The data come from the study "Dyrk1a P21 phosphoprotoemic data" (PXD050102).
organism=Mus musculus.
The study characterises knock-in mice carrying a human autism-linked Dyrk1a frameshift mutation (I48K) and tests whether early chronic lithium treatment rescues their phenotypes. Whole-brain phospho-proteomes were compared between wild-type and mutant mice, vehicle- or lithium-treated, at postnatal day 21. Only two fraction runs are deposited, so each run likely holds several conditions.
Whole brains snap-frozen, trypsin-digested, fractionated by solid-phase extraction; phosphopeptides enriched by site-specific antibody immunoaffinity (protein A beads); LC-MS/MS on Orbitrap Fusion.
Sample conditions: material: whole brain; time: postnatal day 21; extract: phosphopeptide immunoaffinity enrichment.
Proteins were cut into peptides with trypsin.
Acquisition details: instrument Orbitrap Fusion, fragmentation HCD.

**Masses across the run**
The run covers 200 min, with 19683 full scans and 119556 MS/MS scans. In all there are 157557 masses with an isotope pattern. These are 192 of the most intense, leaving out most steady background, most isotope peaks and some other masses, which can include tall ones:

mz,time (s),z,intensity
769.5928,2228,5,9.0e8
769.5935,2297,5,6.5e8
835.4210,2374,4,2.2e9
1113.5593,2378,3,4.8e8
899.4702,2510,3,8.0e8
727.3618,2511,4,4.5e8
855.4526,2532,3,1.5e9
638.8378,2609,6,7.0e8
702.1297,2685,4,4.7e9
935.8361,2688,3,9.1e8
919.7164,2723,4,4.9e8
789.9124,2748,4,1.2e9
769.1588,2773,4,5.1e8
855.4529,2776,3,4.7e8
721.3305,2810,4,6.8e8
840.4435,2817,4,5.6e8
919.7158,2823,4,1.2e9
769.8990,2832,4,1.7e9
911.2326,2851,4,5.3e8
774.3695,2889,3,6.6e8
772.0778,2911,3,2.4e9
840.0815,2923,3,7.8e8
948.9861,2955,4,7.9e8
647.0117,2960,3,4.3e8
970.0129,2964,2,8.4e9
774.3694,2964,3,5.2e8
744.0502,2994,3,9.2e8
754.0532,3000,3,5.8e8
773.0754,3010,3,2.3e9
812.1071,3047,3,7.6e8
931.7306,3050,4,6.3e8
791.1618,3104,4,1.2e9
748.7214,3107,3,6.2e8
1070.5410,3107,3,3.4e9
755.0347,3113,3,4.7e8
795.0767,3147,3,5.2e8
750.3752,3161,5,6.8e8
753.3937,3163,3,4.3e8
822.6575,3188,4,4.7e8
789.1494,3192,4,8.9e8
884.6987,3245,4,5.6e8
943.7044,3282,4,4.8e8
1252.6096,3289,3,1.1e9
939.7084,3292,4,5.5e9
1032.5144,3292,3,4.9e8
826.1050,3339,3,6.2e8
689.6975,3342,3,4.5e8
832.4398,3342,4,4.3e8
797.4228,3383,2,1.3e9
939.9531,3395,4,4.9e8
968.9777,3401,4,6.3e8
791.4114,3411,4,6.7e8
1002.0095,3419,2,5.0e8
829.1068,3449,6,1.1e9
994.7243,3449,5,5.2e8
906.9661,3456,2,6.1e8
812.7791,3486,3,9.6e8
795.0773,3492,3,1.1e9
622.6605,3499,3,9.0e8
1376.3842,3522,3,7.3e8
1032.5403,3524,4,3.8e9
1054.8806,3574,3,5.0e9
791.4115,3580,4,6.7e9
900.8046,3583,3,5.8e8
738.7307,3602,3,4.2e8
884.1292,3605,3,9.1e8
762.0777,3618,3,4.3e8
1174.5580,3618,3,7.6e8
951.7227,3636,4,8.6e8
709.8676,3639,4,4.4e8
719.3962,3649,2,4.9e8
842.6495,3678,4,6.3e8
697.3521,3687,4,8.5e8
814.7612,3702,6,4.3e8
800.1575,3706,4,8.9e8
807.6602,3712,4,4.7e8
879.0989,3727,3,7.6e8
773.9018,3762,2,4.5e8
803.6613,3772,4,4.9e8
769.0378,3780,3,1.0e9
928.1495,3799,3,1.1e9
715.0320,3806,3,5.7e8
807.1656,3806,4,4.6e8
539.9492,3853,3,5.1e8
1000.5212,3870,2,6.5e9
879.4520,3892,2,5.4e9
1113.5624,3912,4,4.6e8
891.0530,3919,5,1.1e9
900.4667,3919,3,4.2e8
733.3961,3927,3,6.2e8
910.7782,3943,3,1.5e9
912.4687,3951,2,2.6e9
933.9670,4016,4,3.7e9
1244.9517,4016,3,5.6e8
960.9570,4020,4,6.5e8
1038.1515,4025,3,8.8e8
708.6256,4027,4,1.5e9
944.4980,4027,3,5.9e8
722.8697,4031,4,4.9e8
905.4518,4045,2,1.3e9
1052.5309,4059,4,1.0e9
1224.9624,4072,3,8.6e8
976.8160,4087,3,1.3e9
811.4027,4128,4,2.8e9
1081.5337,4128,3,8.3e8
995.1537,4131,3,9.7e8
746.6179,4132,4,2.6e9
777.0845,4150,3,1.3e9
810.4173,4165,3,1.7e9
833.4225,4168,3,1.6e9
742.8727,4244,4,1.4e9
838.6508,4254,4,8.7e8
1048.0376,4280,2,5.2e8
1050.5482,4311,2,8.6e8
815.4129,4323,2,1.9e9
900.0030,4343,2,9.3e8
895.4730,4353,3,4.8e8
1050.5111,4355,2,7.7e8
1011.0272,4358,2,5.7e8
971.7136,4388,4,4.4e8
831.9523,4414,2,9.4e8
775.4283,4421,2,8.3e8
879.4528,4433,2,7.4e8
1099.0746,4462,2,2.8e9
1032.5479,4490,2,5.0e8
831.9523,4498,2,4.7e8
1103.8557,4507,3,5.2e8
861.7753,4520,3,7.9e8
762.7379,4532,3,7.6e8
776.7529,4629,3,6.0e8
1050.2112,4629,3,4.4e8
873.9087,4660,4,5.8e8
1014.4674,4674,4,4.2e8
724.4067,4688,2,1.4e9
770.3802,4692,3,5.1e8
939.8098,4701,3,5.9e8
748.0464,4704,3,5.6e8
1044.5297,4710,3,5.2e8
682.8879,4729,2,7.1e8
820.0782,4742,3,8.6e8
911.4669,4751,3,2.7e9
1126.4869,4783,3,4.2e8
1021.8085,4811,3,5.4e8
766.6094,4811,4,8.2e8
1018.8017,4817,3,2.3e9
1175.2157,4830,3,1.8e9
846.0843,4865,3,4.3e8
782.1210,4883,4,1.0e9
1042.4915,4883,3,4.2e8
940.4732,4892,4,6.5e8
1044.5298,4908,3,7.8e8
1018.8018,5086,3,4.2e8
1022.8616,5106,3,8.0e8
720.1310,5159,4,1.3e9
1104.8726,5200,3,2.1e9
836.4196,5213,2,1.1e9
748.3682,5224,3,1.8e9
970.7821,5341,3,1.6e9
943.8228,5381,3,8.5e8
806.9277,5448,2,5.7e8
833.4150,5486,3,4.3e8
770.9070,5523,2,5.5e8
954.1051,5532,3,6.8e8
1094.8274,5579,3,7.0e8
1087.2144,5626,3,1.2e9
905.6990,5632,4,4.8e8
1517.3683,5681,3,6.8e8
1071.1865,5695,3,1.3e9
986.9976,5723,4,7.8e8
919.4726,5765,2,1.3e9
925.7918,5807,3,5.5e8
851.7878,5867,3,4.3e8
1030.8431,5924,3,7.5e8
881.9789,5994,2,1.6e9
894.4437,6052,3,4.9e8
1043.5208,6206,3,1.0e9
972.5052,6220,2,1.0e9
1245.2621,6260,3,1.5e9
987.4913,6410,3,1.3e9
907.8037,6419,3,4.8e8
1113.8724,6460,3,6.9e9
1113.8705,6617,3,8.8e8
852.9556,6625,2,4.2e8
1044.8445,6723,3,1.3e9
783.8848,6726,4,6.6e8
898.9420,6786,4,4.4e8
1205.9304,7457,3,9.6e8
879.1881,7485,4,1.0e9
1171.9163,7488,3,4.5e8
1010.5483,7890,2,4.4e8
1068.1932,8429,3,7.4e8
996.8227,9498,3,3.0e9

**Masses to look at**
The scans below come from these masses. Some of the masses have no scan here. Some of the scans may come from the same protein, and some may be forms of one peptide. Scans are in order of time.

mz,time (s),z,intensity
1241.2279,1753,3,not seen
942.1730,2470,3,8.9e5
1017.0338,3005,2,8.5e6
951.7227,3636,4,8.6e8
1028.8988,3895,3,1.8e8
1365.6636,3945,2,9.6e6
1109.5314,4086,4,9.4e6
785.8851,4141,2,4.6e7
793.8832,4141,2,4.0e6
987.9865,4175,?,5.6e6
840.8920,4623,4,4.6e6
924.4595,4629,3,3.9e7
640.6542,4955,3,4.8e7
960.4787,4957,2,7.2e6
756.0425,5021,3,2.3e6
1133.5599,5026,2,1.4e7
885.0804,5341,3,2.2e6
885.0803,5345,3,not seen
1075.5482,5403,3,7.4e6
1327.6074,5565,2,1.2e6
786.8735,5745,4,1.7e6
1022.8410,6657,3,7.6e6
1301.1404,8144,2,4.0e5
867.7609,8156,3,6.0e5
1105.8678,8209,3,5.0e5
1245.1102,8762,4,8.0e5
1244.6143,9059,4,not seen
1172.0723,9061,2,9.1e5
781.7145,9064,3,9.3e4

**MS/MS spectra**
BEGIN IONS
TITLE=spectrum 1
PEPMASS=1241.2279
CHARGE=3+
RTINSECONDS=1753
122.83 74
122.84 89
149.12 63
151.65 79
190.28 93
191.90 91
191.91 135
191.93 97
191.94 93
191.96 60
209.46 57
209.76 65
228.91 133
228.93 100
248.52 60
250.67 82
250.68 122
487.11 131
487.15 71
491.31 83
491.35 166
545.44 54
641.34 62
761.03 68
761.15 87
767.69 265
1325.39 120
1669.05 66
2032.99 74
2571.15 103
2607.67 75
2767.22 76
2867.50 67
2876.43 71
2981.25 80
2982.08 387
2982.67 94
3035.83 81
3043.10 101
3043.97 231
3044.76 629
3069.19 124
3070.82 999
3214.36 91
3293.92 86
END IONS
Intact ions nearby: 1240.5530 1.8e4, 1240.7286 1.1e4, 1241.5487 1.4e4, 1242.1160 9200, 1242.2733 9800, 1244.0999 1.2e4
Sequence: unassigned

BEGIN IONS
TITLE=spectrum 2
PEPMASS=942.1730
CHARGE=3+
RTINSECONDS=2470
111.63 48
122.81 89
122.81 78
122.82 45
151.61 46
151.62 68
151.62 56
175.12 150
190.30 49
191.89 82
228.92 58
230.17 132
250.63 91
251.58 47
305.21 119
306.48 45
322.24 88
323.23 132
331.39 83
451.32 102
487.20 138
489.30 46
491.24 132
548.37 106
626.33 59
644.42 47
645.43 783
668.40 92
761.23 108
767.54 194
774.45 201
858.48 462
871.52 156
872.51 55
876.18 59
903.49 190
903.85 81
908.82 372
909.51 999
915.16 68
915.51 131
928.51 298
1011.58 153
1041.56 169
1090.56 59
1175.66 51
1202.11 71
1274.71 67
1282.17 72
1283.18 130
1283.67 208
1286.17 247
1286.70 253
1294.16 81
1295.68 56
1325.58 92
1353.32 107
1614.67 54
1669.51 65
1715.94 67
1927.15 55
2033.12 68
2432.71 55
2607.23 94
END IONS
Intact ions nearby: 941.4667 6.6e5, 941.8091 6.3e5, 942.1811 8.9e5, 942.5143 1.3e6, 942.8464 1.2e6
Sequence: (tmtpro)-RPTDEK(tmtpro)PPADAS(ph)PEPPK(tmtpro)
How sure: very strong, 99%
Source protein: Paired amphipathic helix protein Sin3b (Sin3b, Q62141)
Annotation: 305.21 = whole tag, 451.32 = y1, 548.37 = y2, 645.43 = y3, 668.40 = b6^2+, 774.45 = b4, 858.48 = b10^2+, 871.52 = y5, 903.49 = b5, 909.51 = p-98^3+, 928.51 = b12-98^2+, 1011.58 = y7-98, 1041.56 = b14-98^2+, 1090.56 = b14^2+

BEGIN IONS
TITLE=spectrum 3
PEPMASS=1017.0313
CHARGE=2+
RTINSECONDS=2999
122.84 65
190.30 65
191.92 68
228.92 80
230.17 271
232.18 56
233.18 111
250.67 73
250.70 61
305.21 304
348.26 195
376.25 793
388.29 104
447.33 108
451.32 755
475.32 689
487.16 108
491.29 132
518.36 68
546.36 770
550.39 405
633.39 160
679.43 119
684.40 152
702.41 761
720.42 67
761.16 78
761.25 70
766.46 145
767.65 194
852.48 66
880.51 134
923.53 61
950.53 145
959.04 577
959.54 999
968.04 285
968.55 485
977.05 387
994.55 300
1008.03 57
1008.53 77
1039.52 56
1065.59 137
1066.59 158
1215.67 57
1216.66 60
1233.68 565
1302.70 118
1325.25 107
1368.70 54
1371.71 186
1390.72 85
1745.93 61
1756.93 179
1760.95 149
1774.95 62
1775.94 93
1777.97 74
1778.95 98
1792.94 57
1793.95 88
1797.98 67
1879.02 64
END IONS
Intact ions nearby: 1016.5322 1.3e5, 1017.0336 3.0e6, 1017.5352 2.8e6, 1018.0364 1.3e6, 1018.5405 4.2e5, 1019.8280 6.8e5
Sequence: (tmtpro)-AVASS(ph)PAANNSEVK(tmtpro)
How sure: very strong, 99%
Source protein: Calmodulin-regulated spectrin-associated protein 3 (Camsap3, Q80VC9)
Annotation: 305.21 = whole tag, 348.26 = a1, 376.25 = b1, 447.33 = a2, 451.32 = y1, 475.32 = b2, 518.36 = a3, 546.36 = b3, 550.39 = y2, 633.39 = b4, 679.43 = y3, 702.41 = b5-98, 766.46 = y4, 880.51 = y5, 968.04 = p-98^2+, 968.55 = p-98^2+ isotope, 994.55 = y6, 1008.03 = p-18^2+, 1008.53 = p-18^2+ isotope, 1039.52 = b8, 1065.59 = y7, 1066.59 = y7 isotope, 1215.67 = y9-18, 1216.66 = y9-17, 1233.68 = y9, 1302.70 = y10-98

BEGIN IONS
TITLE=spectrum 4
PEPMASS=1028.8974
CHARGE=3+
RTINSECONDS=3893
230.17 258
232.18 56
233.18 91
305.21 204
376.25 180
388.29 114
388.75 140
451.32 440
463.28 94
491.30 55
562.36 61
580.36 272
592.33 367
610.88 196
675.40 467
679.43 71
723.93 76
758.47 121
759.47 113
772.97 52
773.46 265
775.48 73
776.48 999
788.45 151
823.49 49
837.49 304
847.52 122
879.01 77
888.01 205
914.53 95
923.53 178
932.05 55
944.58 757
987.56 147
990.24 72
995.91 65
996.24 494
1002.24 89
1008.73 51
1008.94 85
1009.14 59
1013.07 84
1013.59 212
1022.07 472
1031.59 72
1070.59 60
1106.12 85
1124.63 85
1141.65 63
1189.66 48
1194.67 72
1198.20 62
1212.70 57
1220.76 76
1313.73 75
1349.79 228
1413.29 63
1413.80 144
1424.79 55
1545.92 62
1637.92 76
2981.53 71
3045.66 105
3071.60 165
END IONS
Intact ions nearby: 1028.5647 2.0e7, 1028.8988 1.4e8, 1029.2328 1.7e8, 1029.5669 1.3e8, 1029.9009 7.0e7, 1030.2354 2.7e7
Sequence: (tmtpro)-ASEPVK(tmtpro)EPVQTAQS(ph)PAPVEK(tmtpro)
How sure: very strong, 99%
Source protein: SR-related and CTD-associated factor 8 (Scaf8, Q6DID3)
Annotation: 305.21 = whole tag, 376.25 = b1, 388.75 = y4^2+, 451.32 = y1, 463.28 = b2, 562.36 = y2-18, 580.36 = y2, 592.33 = b3, 610.88 = b6^2+, 675.40 = b7^2+, 679.43 = y3, 723.93 = b8^2+, 758.47 = y4-18, 773.46 = b9^2+, 776.48 = y4, 788.45 = b5, 837.49 = b10^2+, 847.52 = y5, 879.01 = b11-18^2+, 888.01 = b11^2+, 914.53 = b12-18^2+, 923.53 = b12^2+, 944.58 = y6, 987.56 = b13^2+, 996.24 = p-98^3+, 1013.59 = y7-98, 1022.07 = b14-98^2+, 1070.59 = b15-98^2+, 1106.12 = b16-98^2+, 1141.65 = y8-98, 1189.66 = y16-18^2+, 1198.20 = y17-98^2+, 1212.70 = y9-98, 1313.73 = y10-98, 1349.79 = b7, 1545.92 = b9, 1637.92 = y13-98

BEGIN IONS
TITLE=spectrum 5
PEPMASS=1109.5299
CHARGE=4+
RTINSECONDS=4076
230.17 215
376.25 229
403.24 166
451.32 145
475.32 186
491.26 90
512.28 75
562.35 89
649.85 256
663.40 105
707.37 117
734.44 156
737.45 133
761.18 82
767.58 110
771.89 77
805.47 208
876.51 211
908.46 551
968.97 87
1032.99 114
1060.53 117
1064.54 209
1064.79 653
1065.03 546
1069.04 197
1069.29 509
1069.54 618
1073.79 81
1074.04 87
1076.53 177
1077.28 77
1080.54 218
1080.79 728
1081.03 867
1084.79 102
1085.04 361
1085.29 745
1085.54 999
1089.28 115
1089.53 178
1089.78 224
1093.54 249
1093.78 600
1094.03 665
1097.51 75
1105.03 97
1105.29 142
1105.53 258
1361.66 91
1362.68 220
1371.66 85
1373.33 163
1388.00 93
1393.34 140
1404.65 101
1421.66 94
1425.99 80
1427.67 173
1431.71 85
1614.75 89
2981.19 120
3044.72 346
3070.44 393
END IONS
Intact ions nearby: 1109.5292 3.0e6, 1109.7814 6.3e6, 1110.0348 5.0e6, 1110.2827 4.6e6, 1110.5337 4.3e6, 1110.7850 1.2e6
Sequence: (tmtpro)-AVSTAAAM(ox)SSSSSSS(ph)PK(tmtpro)EETYEEDREFESQAK(tmtpro)
How sure: weak, 40%
Not ruled out: (tmtpro)-AVSTAAAM(ox)SSSSSS(ph)SPK(tmtpro)EETYEEDREFESQAK(tmtpro), very weak, 15%; (tmtpro)-AVSTAAAM(ox)SSSSS(ph)SSPK(tmtpro)EETYEEDREFESQAK(tmtpro), very weak, 10%; (tmtpro)-AVSTAAAM(ox)SS(ph)SSSSSPK(tmtpro)EETYEEDREFESQAK(tmtpro), very weak, 10%
The doubt is over which residue is modified.
Source protein: RRM domain-containing protein (Hnrnpll, Q3UXJ3), if the peptide is right
Annotation under the best match: 376.25 = b1, 451.32 = y1, 475.32 = b2, 562.35 = b3, 649.85 = y8^2+, 663.40 = b4, 707.37 = y9^2+, 734.44 = b5, 737.45 = y4, 771.89 = y10^2+, 805.47 = b6, 876.51 = b7, 908.46 = y17^3+, 1032.99 = y14^2+, 1085.04 = p-98^4+, 1085.29 = p-98^4+ isotope, 1085.54 = p-98^4+ 2nd isotope, 1093.54 = p-64^4+, 1093.78 = p-64^4+ isotope, 1094.03 = p-64^4+ 2nd isotope, 1097.51 = y15^2+, 1105.03 = p-18^4+, 1105.29 = p-18^4+ isotope, 1105.53 = p-18^4+ 2nd isotope, 1614.75 = b15-98

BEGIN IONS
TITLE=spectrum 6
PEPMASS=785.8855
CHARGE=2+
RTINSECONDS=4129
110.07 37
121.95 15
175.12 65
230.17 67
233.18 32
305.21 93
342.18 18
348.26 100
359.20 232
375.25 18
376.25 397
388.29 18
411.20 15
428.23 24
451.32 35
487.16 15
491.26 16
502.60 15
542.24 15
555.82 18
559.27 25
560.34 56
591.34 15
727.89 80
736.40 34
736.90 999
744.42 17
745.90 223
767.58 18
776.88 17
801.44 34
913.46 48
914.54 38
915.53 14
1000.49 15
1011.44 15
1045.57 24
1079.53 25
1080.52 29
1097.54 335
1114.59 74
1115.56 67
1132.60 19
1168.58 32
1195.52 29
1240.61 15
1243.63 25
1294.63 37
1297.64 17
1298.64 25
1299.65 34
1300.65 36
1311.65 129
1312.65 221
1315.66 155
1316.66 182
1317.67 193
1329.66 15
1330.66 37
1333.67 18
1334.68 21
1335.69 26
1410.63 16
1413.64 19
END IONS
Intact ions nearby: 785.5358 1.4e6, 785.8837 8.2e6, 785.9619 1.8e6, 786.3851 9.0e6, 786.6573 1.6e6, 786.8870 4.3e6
Sequence: (tmtpro)-APSPSGLMS(ph)PSR
How sure: very strong, 99%
Source protein: Calmodulin-regulated spectrin-associated protein 3 (Camsap3, Q80VC9)
Annotation: 175.12 = y1, 305.21 = whole tag, 342.18 = y3-17, 348.26 = a1, 359.20 = y3, 376.25 = b1, 428.23 = y4-98, 559.27 = y5-98, 560.34 = b3, 736.90 = p-98^2+, 744.42 = b5, 776.88 = p-18^2+, 801.44 = b6, 913.46 = y9-98, 1000.49 = y10-98, 1011.44 = y9, 1045.57 = b8, 1097.54 = y11-98, 1114.59 = b9-98, 1195.52 = y11

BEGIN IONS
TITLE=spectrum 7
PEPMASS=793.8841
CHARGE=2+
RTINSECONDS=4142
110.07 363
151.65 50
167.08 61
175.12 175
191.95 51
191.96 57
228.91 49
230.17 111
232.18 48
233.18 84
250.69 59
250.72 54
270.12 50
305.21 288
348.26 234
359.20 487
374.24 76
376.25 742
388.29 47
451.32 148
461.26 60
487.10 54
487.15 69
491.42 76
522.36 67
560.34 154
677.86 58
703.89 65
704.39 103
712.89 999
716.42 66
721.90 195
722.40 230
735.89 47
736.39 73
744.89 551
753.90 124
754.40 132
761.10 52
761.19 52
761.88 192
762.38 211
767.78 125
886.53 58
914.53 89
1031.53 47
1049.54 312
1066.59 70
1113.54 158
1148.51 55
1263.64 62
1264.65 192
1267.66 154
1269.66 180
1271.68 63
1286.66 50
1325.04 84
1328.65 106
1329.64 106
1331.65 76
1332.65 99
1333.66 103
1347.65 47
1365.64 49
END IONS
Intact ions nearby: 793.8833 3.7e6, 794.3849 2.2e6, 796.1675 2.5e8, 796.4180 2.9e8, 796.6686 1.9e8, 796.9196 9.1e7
Against scan 6, this peptide measures about 16.00 Da heavier. The peaks in common include that scan's b1, b3, y1 and y3.
Sequence: (tmtpro)-APSPSGLM(ox)S(ph)PSR
How sure: strong, 90%
Source protein: Calmodulin-regulated spectrin-associated protein 3 (Camsap3, Q80VC9)
Annotation: 175.12 = y1, 305.21 = whole tag, 348.26 = a1, 359.20 = y3, 376.25 = b1, 560.34 = b3, 744.89 = p-98^2+, 761.88 = p-64^2+, 762.38 = p-64^2+ isotope, 886.53 = a7, 914.53 = b7, 1113.54 = y11-98

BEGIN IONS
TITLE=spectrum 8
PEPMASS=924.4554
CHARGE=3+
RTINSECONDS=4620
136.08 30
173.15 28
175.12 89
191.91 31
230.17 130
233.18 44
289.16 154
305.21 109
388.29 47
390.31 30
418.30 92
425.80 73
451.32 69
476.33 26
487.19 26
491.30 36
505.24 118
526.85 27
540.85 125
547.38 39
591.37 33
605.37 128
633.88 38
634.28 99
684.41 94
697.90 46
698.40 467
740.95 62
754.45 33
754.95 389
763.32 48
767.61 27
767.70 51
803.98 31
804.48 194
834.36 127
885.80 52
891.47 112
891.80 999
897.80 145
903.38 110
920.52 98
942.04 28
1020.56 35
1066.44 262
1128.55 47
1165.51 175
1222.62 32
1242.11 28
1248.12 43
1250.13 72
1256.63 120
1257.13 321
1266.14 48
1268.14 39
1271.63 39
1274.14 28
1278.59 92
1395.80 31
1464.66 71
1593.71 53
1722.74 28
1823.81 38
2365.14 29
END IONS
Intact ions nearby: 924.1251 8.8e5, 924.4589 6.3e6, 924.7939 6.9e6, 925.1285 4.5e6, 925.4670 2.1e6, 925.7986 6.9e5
Sequence: (tmtpro)-LK(tmtpro)TEEGEIVYS(ph)AEESENR
How sure: very strong, 99%
Source protein: RRM domain-containing protein (Hnrnpll, Q3UXJ3)
Annotation: 136.08 = imm Y, 175.12 = y1, 289.16 = y2, 305.21 = whole tag, 390.31 = a1, 418.30 = b1, 425.80 = b2^2+, 476.33 = b3^2+, 505.24 = y4, 540.85 = b4^2+, 605.37 = b5^2+, 633.88 = b6^2+, 634.28 = y5, 698.40 = b7^2+, 754.95 = b8^2+, 763.32 = y6, 804.48 = b9^2+, 834.36 = y7, 891.80 = p-98^3+, 903.38 = y8-98, 920.52 = b11-98^2+, 1020.56 = b13-98^2+, 1066.44 = y9-98, 1128.55 = y17-98^2+, 1165.51 = y10-98, 1242.11 = b16^2+, 1250.13 = b17-98^2+, 1278.59 = y11-98, 1395.80 = b7, 1464.66 = y13-98, 1593.71 = y14-98, 1722.74 = y15-98, 1823.81 = y16-98

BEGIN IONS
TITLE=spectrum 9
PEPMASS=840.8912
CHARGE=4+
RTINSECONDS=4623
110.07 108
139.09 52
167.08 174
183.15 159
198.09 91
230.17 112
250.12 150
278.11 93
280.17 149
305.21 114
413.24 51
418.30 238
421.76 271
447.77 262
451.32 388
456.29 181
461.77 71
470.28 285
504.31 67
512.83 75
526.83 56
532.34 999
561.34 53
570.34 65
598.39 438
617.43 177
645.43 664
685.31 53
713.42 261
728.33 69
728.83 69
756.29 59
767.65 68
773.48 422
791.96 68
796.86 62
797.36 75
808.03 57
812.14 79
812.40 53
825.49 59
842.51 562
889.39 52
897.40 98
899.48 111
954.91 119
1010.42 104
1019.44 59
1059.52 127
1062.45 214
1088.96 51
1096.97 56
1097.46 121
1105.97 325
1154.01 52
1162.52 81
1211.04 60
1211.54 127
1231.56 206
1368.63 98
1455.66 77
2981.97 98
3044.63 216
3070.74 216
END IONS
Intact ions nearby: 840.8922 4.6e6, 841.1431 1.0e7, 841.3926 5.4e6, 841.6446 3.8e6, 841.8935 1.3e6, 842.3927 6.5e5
Sequence: (tmtpro)-LNIQS(ph)PLSSQDNSHSHGDC(cam)GEDFK(tmtpro)
How sure: very strong, 99%
Source protein: Paired amphipathic helix protein Sin3b (Sin3b, Q62141)
Annotation: 110.07 = imm H, 305.21 = whole tag, 418.30 = b1, 451.32 = y1, 532.34 = b2, 598.39 = y2, 617.43 = a3, 645.43 = b3, 713.42 = y3, 728.33 = y10^2+, 728.83 = y10^2+ isotope, 773.48 = b4, 796.86 = y11^2+, 797.36 = y11^2+ isotope, 842.51 = b5-98, 897.40 = y13^2+, 899.48 = y5, 954.91 = y14^2+, 1010.42 = y15-17^2+, 1059.52 = y6, 1062.45 = y16^2+, 1096.97 = y17-18^2+, 1097.46 = y17-17^2+, 1105.97 = y17^2+, 1154.01 = y18-17^2+, 1162.52 = y18^2+, 1211.04 = y19^2+, 1211.54 = y19^2+ isotope, 1231.56 = y8, 1368.63 = y9, 1455.66 = y10

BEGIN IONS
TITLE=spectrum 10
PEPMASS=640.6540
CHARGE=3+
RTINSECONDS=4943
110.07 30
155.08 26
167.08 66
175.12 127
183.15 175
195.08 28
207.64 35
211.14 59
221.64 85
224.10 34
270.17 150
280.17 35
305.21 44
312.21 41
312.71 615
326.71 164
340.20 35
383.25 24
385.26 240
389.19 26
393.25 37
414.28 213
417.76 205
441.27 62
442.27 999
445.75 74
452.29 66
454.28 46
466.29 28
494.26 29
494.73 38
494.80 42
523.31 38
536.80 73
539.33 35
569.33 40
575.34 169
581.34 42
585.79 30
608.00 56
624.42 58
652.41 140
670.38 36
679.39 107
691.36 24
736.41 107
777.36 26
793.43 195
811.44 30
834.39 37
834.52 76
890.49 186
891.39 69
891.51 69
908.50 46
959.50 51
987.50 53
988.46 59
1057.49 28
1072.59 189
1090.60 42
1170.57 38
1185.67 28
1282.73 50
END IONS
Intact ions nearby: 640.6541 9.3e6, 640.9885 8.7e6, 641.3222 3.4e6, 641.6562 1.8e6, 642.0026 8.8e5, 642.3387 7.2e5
Sequence: (tmtpro)-HPLLS(ph)PGGPQS(ph)PLR
How sure: very strong, 99%
Source protein: Calmodulin-regulated spectrin-associated protein 3 (Camsap3, Q80VC9)
Annotation: 110.07 = imm H, 155.08 = int(PG), 175.12 = y1, 183.15 = int(PL-28), 211.14 = int(PL), 221.64 = b1^2+, 270.17 = b2^2+, 305.21 = whole tag, 326.71 = b3^2+, 340.20 = y6-98^2+, 383.25 = b4^2+, 385.26 = y3, 389.19 = y6^2+, 414.28 = a1, 417.76 = b5-98^2+, 442.27 = b1, 445.75 = y9-98^2+, 454.28 = y4-98, 466.29 = b6-98^2+, 494.73 = y9^2+, 494.80 = b7-98^2+, 523.31 = b8-98^2+, 539.33 = b2, 585.79 = y11-98^2+, 608.00 = p-98^3+, 624.42 = a3, 652.41 = b3, 679.39 = y6-98, 736.41 = y7-98, 777.36 = y6, 793.43 = y8-98, 834.39 = y7, 834.52 = b5-98, 890.49 = y9-98, 988.46 = y9, 1057.49 = y10-98, 1170.57 = y11-98

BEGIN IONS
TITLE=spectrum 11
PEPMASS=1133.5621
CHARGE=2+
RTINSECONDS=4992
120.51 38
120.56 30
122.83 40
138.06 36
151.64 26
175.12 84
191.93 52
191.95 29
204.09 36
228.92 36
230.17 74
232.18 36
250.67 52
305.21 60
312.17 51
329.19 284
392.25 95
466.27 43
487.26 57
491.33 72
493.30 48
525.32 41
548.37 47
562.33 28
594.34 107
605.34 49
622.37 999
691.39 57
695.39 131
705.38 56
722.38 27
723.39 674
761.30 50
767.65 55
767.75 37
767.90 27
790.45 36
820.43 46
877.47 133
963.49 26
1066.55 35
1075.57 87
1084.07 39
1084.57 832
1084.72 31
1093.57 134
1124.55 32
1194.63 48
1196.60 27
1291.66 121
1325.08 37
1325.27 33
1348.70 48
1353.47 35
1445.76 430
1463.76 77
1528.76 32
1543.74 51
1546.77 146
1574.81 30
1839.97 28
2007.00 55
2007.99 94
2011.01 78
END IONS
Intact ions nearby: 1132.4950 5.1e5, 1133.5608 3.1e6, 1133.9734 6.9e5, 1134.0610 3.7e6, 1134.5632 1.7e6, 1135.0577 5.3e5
Sequence: (tmtpro)-STTEPGPPGYSVS(ph)PPVPGR
How sure: very strong, 99%
Source protein: Hepatic and glial cell adhesion molecule (Hepacam, Q640R3)
Annotation: 175.12 = y1, 305.21 = whole tag, 312.17 = y3-17, 329.19 = y3, 392.25 = b1, 493.30 = b2, 525.32 = y5, 594.34 = b3, 605.34 = y6-17, 622.37 = y6, 691.39 = y7-98, 695.39 = a4, 705.38 = b4-18, 723.39 = b4, 790.45 = y8-98, 820.43 = b5, 877.47 = b6, 1084.57 = p-98^2+, 1124.55 = p-18^2+, 1194.63 = y12-98, 1291.66 = b10, 1348.70 = y14-98, 1445.76 = y15-98, 1543.74 = y15, 1546.77 = b13-98, 1574.81 = y16-98

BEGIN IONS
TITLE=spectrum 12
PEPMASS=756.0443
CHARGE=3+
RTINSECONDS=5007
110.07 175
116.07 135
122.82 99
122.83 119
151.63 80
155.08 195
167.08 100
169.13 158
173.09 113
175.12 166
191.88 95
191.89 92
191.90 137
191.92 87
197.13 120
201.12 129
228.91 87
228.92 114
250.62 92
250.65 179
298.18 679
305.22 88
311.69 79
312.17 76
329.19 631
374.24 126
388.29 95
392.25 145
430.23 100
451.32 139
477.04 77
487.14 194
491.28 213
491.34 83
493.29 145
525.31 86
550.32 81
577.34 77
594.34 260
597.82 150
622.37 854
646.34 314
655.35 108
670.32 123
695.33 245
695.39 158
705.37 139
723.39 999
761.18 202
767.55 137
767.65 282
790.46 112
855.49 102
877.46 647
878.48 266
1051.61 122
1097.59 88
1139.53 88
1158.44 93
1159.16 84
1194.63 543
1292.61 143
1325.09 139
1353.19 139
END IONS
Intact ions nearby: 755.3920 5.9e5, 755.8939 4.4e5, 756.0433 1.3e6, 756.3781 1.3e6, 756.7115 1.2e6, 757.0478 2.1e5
The same neutral mass as scan 11, at another charge and at about the same time. Shared peaks include scan 11's b2, b3, b4, b6, y1, y3, y5 and y6.
Sequence: (tmtpro)-STTEPGPPGYSVS(ph)PPVPGR
How sure: strong, 95%
Not ruled out: (tmtpro)-STTEPGPPGYS(ph)VSPPVPGR, very weak, 5%
The doubt is over which residue is modified.
Source protein: Hepatic and glial cell adhesion molecule (Hepacam, Q640R3)
Annotation under the best match: 155.08 = int(PG), 169.13 = int(PV-28), 175.12 = y1, 197.13 = int(PV), 305.22 = whole tag, 311.69 = y6^2+, 312.17 = y3-17, 329.19 = y3, 392.25 = b1, 493.29 = b2, 525.31 = y5, 594.34 = b3, 597.82 = y12-98^2+, 622.37 = y6, 646.34 = y13-98^2+, 695.33 = y13^2+, 695.39 = a4, 705.37 = b4-18, 723.39 = b4, 790.46 = y8-98, 877.46 = b6, 1194.63 = y12-98, 1292.61 = y12

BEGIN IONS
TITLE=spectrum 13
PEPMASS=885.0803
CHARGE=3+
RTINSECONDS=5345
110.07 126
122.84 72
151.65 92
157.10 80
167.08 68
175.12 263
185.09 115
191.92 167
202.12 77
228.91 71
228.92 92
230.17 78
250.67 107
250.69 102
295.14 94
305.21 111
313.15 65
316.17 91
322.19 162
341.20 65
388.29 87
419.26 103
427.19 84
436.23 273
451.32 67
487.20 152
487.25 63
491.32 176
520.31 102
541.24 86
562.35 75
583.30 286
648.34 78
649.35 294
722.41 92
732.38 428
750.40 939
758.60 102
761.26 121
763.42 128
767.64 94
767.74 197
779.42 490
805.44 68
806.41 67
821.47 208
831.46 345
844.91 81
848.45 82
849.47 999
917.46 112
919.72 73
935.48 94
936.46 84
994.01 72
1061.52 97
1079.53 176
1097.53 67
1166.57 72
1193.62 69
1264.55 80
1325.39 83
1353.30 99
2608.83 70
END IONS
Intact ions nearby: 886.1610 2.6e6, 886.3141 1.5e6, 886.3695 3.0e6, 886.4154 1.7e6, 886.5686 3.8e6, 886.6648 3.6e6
Sequence: (tmtpro)-NTETVPSQNNSGSSS(ph)PVFNFR
How sure: strong, 90%
Source protein: Calmodulin-regulated spectrin-associated protein 3 (Camsap3, Q80VC9)
Annotation: 157.10 = int(PS-28), 167.08 = int(PS-18), 175.12 = y1, 185.09 = int(PS), 295.14 = int(PSQ-18), 305.21 = whole tag, 313.15 = int(PSQ), 322.19 = y2, 419.26 = b1, 427.19 = int(PSQN), 436.23 = y3, 520.31 = b2, 541.24 = int(PSQNN), 583.30 = y4, 649.35 = b3, 722.41 = a4, 732.38 = b4-18, 750.40 = b4, 779.42 = y6, 821.47 = a5, 831.46 = b5-18, 848.45 = y7-98, 849.47 = b5, 935.48 = y8-98, 1079.53 = y10-98, 1166.57 = y11-98, 1264.55 = y11

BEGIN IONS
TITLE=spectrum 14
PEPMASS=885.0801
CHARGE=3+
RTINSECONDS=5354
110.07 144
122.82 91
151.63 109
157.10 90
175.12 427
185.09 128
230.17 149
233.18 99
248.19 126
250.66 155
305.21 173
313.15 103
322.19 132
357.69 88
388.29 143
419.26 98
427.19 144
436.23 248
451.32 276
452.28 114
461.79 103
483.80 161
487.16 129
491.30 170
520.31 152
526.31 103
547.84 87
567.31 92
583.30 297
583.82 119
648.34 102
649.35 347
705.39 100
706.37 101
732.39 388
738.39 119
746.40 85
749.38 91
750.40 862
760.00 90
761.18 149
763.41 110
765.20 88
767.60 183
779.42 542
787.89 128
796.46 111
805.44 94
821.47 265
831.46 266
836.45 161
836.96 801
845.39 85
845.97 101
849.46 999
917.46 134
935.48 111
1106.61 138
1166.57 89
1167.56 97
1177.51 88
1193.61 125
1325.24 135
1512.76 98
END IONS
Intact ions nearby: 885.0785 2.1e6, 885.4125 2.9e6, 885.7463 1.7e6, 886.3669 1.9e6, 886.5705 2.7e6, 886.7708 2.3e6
Same precursor as scan 13 and at about the same time. The peaks in common include that scan's b3, b4, b5, y1, y2, y3, y4 and y6.
Sequence: (tmtpro)-NTETVPSQNNSGSSS(ph)PVFNFR
How sure: moderate, 80%
Not ruled out: (tmtpro)-NTETVPSQNNSGSS(ph)SPVFNFR, very weak, 15%
The doubt is over which residue is modified.
Source protein: Calmodulin-regulated spectrin-associated protein 3 (Camsap3, Q80VC9)
Annotation under the best match: 157.10 = int(PS-28), 175.12 = y1, 185.09 = int(PS), 305.21 = whole tag, 313.15 = int(PSQ), 322.19 = y2, 419.26 = b1, 427.19 = int(PSQN), 436.23 = y3, 520.31 = b2, 583.30 = y4, 649.35 = b3, 732.39 = b4-18, 750.40 = b4, 779.42 = y6, 821.47 = a5, 831.46 = b5-18, 849.46 = b5, 935.48 = y8-98, 1166.57 = y11-98, 1167.56 = y11-98 isotope, 1177.51 = y10

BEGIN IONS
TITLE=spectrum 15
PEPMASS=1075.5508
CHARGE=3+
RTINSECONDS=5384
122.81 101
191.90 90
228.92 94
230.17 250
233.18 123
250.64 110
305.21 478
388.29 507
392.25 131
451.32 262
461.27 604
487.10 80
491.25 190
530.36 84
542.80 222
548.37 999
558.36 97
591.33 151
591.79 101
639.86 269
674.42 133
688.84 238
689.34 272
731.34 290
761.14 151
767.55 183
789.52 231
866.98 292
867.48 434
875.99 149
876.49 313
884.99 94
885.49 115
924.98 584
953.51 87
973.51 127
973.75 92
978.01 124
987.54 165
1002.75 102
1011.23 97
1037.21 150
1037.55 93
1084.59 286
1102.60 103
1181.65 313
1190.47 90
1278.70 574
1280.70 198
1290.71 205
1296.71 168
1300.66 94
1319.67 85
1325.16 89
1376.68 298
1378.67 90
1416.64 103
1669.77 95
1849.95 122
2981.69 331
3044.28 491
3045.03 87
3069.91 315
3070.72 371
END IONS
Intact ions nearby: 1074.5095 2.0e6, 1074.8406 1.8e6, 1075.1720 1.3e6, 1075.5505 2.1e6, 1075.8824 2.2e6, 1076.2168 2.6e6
Sequence: (tmtpro)-SS(ph)PC(cam)STGEILK(tmtpro)PPPPSEGS(ph)PK(tmtpro)
How sure: strong, 85%
Not ruled out: (tmtpro)-SSPC(cam)S(ph)TGEILK(tmtpro)PPPPSEGS(ph)PK(tmtpro), very weak, 5%
The doubt is over which residue is modified.
Source protein: Calmodulin-regulated spectrin-associated protein 3 (Camsap3, Q80VC9)
Annotation under the best match: 305.21 = whole tag, 392.25 = b1, 451.32 = y1, 461.27 = b2-98, 530.36 = y2-18, 542.80 = y8-98^2+, 548.37 = y2, 591.33 = y9-98^2+, 591.79 = y8^2+, 639.86 = y10-98^2+, 674.42 = y4-98, 688.84 = y10^2+, 689.34 = y10^2+ isotope, 875.99 = b11-98^2+, 924.98 = b11^2+, 987.54 = y7-98, 1084.59 = y8-98, 1102.60 = y15-17^2+, 1181.65 = y9-98, 1190.47 = b8, 1278.70 = y10-98, 1376.68 = y10, 1416.64 = b10

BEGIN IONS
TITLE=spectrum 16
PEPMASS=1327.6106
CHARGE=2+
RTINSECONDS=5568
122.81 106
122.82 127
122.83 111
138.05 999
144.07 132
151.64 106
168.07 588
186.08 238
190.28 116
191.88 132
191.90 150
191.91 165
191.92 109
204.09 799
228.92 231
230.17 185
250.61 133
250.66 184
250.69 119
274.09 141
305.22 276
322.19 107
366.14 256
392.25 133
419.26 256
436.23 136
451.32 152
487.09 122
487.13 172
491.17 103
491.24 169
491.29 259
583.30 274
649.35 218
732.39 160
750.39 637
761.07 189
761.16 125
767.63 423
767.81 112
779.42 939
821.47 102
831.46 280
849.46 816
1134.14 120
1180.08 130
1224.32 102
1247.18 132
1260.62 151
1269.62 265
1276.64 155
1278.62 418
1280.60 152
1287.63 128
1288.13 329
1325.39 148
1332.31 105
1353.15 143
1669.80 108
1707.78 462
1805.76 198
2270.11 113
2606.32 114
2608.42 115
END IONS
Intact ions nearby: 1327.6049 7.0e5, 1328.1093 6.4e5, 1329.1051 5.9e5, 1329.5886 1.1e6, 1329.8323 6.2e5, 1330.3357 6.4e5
Against scan 13, the neutral mass is about 0.99 Da heavier. Shared peaks include scan 13's b1, b3, b4, b5, y2, y3, y4 and y6.
Sequence: (tmtpro)-NTETVPSQN(deam)NSGSSS(ph)PVFNFR
How sure: strong, 85%
Source protein: Calmodulin-regulated spectrin-associated protein 3 (Camsap3, Q80VC9)
Annotation: 305.22 = whole tag, 322.19 = y2, 419.26 = b1, 436.23 = y3, 583.30 = y4, 649.35 = b3, 732.39 = b4-18, 750.39 = b4, 779.42 = y6, 821.47 = a5, 831.46 = b5-18, 849.46 = b5, 1276.64 = b9, 1278.62 = p-98^2+, 1280.60 = y12-98, 1707.78 = y16-98, 1805.76 = y16

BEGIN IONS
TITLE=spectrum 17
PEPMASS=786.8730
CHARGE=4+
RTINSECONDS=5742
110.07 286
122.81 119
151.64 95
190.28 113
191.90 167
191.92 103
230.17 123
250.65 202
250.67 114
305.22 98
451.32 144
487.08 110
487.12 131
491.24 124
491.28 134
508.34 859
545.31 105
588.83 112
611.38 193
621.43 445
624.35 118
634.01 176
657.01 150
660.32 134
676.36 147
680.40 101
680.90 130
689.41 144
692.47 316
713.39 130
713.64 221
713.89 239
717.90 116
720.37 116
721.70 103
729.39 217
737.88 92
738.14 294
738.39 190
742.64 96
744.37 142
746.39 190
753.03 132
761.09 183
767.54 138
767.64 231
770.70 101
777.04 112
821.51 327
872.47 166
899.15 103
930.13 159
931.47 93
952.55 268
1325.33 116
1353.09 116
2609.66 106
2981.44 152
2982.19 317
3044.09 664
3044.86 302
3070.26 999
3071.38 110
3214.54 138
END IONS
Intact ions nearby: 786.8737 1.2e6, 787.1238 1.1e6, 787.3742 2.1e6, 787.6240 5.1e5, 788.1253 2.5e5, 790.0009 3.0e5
Sequence: (tmtpro)-GSTGS(ph)LK(tmtpro)S(ph)S(ph)PSMSHMEALGK(tmtpro)
How sure: very weak, 30%
Not ruled out: (tmtpro)-GS(ph)TGSLK(tmtpro)S(ph)S(ph)PSMSHMEALGK(tmtpro), very weak, 20%; (tmtpro)-GST(ph)GSLK(tmtpro)S(ph)S(ph)PSMSHMEALGK(tmtpro), very weak, 15%; (tmtpro)-GSTGS(ph)LK(tmtpro)SS(ph)PS(ph)MSHMEALGK(tmtpro), very weak, 10%
The doubt is over which residue is modified.
Source protein: Calmodulin-regulated spectrin-associated protein 3 (Camsap3, Q80VC9), if the peptide is right
Annotation under the best match: 110.07 = imm H, 305.22 = whole tag, 451.32 = y1, 508.34 = y2, 545.31 = y7^2+, 588.83 = y8^2+, 611.38 = b7-98^2+, 621.43 = y3, 676.36 = b5-98, 692.47 = y4, 713.39 = int(S(ph)LK(tmtpro)), 746.39 = y11^2+, 821.51 = y5, 952.55 = y6

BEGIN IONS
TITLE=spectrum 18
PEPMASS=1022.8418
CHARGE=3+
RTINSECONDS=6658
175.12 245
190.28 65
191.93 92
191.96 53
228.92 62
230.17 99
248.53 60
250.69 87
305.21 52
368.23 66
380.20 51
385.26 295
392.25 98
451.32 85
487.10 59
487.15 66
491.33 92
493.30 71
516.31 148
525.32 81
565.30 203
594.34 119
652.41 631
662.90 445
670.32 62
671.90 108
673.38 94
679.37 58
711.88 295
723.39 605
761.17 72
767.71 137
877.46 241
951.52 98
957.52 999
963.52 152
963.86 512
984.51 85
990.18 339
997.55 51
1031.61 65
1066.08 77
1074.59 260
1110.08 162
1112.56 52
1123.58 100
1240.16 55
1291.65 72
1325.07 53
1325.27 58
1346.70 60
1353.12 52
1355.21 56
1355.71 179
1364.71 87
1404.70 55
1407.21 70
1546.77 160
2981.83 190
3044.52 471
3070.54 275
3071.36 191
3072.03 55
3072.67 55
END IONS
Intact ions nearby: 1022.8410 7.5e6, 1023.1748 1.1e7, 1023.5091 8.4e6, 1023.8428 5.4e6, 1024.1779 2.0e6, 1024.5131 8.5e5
Relative to scan 12, the neutral mass is about 800.39 Da heavier. Recurring here: that scan's b1, b2, b3, b4, b6 and y1. Moved by the same mass, divided by the ion's charge: scan 12's y6^2+ to 711.88 (y13^2+ here).
Sequence: (tmtpro)-STTEPGPPGYSVS(ph)PPVPGRS(ph)PGLPIR
How sure: strong, 85%
Not ruled out: (tmtpro)-STTEPGPPGYS(ph)VSPPVPGRS(ph)PGLPIR, very weak, 5%
The doubt is over which residue is modified.
Source protein: Hepatic and glial cell adhesion molecule (Hepacam, Q640R3)
Annotation under the best match: 175.12 = y1, 305.21 = whole tag, 368.23 = y3-17, 385.26 = y3, 392.25 = b1, 493.30 = b2, 516.31 = y10-98^2+, 565.30 = y10^2+, 594.34 = b3, 652.41 = y6, 662.90 = y13-98^2+, 711.88 = y13^2+, 723.39 = b4, 877.46 = b6, 990.18 = p-98^3+, 1031.61 = y10-98, 1112.56 = y10-17, 1123.58 = y22-98^2+, 1291.65 = b10, 1546.77 = b13-98

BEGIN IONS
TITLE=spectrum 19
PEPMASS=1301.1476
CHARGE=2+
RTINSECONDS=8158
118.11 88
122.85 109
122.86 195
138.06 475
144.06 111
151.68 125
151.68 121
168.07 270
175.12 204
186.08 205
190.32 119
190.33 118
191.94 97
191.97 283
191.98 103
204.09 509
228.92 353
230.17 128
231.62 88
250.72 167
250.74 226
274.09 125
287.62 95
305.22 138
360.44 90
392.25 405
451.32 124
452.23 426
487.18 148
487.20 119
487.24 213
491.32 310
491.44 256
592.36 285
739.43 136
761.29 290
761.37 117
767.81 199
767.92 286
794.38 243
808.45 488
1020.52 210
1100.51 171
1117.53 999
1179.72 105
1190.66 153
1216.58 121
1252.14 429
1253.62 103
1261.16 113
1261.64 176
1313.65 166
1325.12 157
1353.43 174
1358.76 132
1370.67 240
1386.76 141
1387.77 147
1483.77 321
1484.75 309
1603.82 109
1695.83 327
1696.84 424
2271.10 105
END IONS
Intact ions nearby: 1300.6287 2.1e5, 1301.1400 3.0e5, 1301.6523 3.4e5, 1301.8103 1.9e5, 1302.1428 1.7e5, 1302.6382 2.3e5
Sequence: (tmtpro)-SVTFS(ph)PDLGPVPPEGLGDYNR
How sure: strong, 90%
Source protein: Calmodulin-regulated spectrin-associated protein 3 (Camsap3, Q80VC9)
Annotation: 175.12 = y1, 305.22 = whole tag, 392.25 = b1, 452.23 = y3, 491.32 = b2, 592.36 = b3, 739.43 = b4, 794.38 = y7, 808.45 = b5-98, 1117.53 = y10, 1252.14 = p-98^2+, 1313.65 = y12, 1370.67 = y13, 1386.76 = b11-98, 1387.77 = b11-98 isotope, 1483.77 = y14, 1484.75 = b11, 1695.83 = y16, 1696.84 = y16 isotope

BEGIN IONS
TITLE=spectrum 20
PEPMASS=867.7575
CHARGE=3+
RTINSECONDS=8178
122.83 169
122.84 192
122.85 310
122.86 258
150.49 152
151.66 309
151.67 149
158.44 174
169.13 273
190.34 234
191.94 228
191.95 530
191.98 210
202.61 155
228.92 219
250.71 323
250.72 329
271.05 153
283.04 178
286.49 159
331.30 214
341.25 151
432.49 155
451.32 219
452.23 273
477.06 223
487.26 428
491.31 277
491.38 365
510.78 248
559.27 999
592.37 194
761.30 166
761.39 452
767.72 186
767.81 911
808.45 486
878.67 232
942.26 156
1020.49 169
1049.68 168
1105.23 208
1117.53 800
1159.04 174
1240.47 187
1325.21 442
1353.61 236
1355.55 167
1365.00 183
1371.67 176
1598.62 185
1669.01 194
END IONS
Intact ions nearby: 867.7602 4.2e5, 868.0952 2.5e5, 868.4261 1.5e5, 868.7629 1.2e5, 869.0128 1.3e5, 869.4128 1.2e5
Same neutral mass as scan 19, in a different charge state and at about the same time. Shared peaks include scan 19's b2, b3, y3 and y10.
Sequence: (tmtpro)-SVTFS(ph)PDLGPVPPEGLGDYNR
How sure: strong, 90%
Source protein: Calmodulin-regulated spectrin-associated protein 3 (Camsap3, Q80VC9)
Annotation: 452.23 = y3, 491.31 = b2, 559.27 = y10^2+, 592.37 = b3, 808.45 = b5-98, 1020.49 = y9, 1117.53 = y10

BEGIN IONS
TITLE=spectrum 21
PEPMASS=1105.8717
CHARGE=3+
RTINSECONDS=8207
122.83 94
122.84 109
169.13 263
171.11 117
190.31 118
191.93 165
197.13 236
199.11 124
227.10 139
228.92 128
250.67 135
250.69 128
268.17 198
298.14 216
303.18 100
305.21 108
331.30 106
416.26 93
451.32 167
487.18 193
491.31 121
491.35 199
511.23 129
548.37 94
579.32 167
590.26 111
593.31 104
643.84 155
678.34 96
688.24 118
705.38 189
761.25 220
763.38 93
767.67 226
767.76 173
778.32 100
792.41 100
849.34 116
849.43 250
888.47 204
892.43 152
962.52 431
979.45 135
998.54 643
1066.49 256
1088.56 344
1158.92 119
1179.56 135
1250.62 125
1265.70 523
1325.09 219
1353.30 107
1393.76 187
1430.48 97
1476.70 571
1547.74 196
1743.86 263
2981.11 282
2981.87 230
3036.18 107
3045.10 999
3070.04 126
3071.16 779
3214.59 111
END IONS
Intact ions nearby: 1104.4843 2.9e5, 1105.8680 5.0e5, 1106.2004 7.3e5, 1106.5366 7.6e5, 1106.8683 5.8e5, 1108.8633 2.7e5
Sequence: (tmtpro)-AEAESGLGS(ph)PTSTPVAPEALSSEMSELGAR
How sure: strong, 90%
Source protein: Calmodulin-regulated spectrin-associated protein 3 (Camsap3, Q80VC9)
Annotation: 268.17 = int(PVA), 298.14 = int(APE), 303.18 = y3, 305.21 = whole tag, 416.26 = y4, 705.38 = b4, 763.38 = y7, 792.41 = b5, 849.43 = b6, 892.43 = y8, 962.52 = b7, 979.45 = y9, 1066.49 = y10, 1088.56 = b9-98, 1179.56 = y11, 1476.70 = y14, 1547.74 = y15, 1743.86 = y17

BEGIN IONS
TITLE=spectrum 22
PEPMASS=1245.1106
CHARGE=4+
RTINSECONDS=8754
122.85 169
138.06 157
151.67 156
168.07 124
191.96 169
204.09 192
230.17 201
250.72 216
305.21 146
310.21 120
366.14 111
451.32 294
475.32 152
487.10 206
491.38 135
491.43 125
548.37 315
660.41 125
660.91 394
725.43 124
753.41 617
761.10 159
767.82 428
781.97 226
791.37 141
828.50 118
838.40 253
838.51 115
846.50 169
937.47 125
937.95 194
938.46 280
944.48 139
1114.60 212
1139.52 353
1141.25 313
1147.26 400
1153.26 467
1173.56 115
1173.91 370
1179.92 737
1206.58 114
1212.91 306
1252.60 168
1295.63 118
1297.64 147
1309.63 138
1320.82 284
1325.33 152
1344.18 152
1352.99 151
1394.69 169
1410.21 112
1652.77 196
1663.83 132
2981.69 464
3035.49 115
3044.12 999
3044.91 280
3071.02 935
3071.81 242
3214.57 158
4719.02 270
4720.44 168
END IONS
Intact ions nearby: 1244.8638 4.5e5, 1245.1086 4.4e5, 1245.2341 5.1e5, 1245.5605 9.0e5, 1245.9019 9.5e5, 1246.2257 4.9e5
Sequence: (tmtpro)-MDTGEVSDIGSQGAPIVLS(ph)DS(ph)EEEEM(ox)IILEPEK(tmtpro)NPK(tmtpro) isolated at M+2
How sure: strong, 90%
Source protein: Exosome complex component RRP45 (Exosc9, Q9JHI7)
Annotation: 305.21 = whole tag, 451.32 = y1, 548.37 = y2, 660.91 = y6^2+, 725.43 = y7^2+, 781.97 = y8^2+, 838.40 = b5, 838.51 = y9^2+, 937.47 = b6, 1139.52 = b8, 1252.60 = b9, 1309.63 = b10, 1320.82 = y6, 1652.77 = b14

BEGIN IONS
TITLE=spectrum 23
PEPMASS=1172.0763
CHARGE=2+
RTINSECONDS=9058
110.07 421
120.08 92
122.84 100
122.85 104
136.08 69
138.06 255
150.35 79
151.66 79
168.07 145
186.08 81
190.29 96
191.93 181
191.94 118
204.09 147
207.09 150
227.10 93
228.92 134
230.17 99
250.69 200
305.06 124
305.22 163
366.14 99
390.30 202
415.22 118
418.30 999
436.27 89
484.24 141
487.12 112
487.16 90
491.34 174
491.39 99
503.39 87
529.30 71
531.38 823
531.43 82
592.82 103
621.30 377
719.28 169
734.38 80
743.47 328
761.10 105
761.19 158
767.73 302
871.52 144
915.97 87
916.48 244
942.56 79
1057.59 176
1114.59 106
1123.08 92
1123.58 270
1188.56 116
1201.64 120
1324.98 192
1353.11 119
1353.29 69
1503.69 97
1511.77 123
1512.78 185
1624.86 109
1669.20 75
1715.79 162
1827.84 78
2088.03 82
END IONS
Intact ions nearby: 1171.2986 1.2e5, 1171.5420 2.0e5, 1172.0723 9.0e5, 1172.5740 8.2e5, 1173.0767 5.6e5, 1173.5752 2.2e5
Sequence: (tmtpro)-LLPDGAADGSFYLHS(ph)PEGL
How sure: very strong, 99%
Source protein: Calmodulin-regulated spectrin-associated protein 3 (Camsap3, Q80VC9)
Annotation: 110.07 = imm H, 120.08 = imm F, 136.08 = imm Y, 227.10 = int(PE), 305.06 = int(HS(ph)), 305.22 = whole tag, 390.30 = a1, 415.22 = y4, 418.30 = b1, 484.24 = y5-98, 503.39 = a2, 531.38 = b2, 621.30 = y6-98, 719.28 = y6, 734.38 = y7-98, 743.47 = b4, 871.52 = b6, 915.97 = b15-98^2+, 942.56 = b7, 1057.59 = b8, 1123.08 = p-98^2+, 1188.56 = y11-98, 1201.64 = b10, 1511.77 = b12, 1512.78 = b12 isotope, 1624.86 = b13, 1827.84 = y18-98

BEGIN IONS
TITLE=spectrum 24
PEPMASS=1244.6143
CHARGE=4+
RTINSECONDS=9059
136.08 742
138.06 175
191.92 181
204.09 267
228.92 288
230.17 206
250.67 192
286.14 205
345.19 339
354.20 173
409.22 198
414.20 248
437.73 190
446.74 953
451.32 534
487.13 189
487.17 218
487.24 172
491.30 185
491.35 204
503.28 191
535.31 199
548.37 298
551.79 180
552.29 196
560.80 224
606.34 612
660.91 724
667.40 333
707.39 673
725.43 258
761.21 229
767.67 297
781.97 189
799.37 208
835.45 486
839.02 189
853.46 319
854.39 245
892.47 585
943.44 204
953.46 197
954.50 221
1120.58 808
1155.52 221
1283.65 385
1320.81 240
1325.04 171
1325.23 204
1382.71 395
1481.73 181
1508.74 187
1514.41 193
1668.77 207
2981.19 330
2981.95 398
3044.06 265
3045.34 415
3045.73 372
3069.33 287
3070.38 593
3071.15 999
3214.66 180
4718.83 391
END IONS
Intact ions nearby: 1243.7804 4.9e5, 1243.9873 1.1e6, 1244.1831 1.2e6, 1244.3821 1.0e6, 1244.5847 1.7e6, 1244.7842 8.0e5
Sequence: (tmtpro)-M(ox)DTGEVSDIGSQGAPIVLS(ph)DS(ph)EEEEMIILEPEK(tmtpro)NPK(tmtpro)
How sure: strong, 85%
Source protein: Exosome complex component RRP45 (Exosc9, Q9JHI7)
Annotation: 451.32 = y1, 503.28 = b2-64, 548.37 = y2, 660.91 = y6^2+, 725.43 = y7^2+, 781.97 = y8^2+, 854.39 = b5, 953.46 = b6, 1155.52 = b8, 1320.81 = y6, 1668.77 = b14

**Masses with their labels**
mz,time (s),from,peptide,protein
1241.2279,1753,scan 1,unknown,-
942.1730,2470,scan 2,(tmtpro)-RPTDEK(tmtpro)PPADAS(ph)PEPPK(tmtpro),Sin3b
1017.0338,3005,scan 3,(tmtpro)-AVASS(ph)PAANNSEVK(tmtpro),Camsap3
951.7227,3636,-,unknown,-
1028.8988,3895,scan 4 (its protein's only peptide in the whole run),(tmtpro)-ASEPVK(tmtpro)EPVQTAQS(ph)PAPVEK(tmtpro),Scaf8 (rests on one peptide)
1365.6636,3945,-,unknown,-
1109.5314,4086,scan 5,(tmtpro)-AVSTAAAM(ox)SSSSSSS(ph)PK(tmtpro)EETYEEDREFESQAK(tmtpro) (only a guess),"Hnrnpll, if the peptide is right"
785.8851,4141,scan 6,(tmtpro)-APSPSGLMS(ph)PSR,Camsap3
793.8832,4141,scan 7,(tmtpro)-APSPSGLM(ox)S(ph)PSR,Camsap3
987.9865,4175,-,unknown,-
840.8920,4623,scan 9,(tmtpro)-LNIQS(ph)PLSSQDNSHSHGDC(cam)GEDFK(tmtpro),Sin3b
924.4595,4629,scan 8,(tmtpro)-LK(tmtpro)TEEGEIVYS(ph)AEESENR,Hnrnpll
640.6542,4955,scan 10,(tmtpro)-HPLLS(ph)PGGPQS(ph)PLR,Camsap3
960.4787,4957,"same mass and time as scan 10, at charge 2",(tmtpro)-HPLLS(ph)PGGPQS(ph)PLR,Camsap3
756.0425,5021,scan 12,(tmtpro)-STTEPGPPGYSVS(ph)PPVPGR (site uncertain),Hepacam
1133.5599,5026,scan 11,(tmtpro)-STTEPGPPGYSVS(ph)PPVPGR,Hepacam
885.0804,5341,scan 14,(tmtpro)-NTETVPSQNNSGSSS(ph)PVFNFR (site uncertain),Camsap3
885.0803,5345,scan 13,(tmtpro)-NTETVPSQNNSGSSS(ph)PVFNFR,Camsap3
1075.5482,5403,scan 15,(tmtpro)-SS(ph)PC(cam)STGEILK(tmtpro)PPPPSEGS(ph)PK(tmtpro) (site uncertain),Camsap3
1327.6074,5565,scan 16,(tmtpro)-NTETVPSQN(deam)NSGSSS(ph)PVFNFR,Camsap3
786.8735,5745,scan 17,(tmtpro)-GSTGS(ph)LK(tmtpro)S(ph)S(ph)PSMSHMEALGK(tmtpro) (only a guess),"Camsap3, if the peptide is right"
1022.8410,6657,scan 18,(tmtpro)-STTEPGPPGYSVS(ph)PPVPGRS(ph)PGLPIR (site uncertain),Hepacam
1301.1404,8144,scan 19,(tmtpro)-SVTFS(ph)PDLGPVPPEGLGDYNR,Camsap3
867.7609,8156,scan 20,(tmtpro)-SVTFS(ph)PDLGPVPPEGLGDYNR,Camsap3
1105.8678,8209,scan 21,(tmtpro)-AEAESGLGS(ph)PTSTPVAPEALSSEMSELGAR,Camsap3
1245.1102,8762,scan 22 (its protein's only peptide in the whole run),(tmtpro)-MDTGEVSDIGSQGAPIVLS(ph)DS(ph)EEEEM(ox)IILEPEK(tmtpro)NPK(tmtpro) isolated at M+2,Exosc9 (rests on one peptide)
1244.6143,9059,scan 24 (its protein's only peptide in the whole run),(tmtpro)-M(ox)DTGEVSDIGSQGAPIVLS(ph)DS(ph)EEEEMIILEPEK(tmtpro)NPK(tmtpro),Exosc9 (rests on one peptide)
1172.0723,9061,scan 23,(tmtpro)-LLPDGAADGSFYLHS(ph)PEGL,Camsap3
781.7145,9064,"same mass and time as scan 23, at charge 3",(tmtpro)-LLPDGAADGSFYLHS(ph)PEGL,Camsap3

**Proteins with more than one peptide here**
- Scans 2 and 9: 2 peptides of Paired amphipathic helix protein Sin3b (Sin3b, Q62141). These scans cover residues 111-134 and 687-703 of its 1098 residues.
- Scans 3, 6, 7, 10, 13, 14, 15, 16, 19, 20, 21 and 23: 8 peptides of Calmodulin-regulated spectrin-associated protein 3 (Camsap3, Q80VC9). These scans cover residues 337-371, 475-493, 530-564, 578-607, 679-699 and 1075-1086 of its 1252 residues. Scan 17 may belong here too.
- Scans 11, 12 and 18: 2 peptides of Hepatic and glial cell adhesion molecule (Hepacam, Q640R3). These scans cover residues 333-358 of its 418 residues.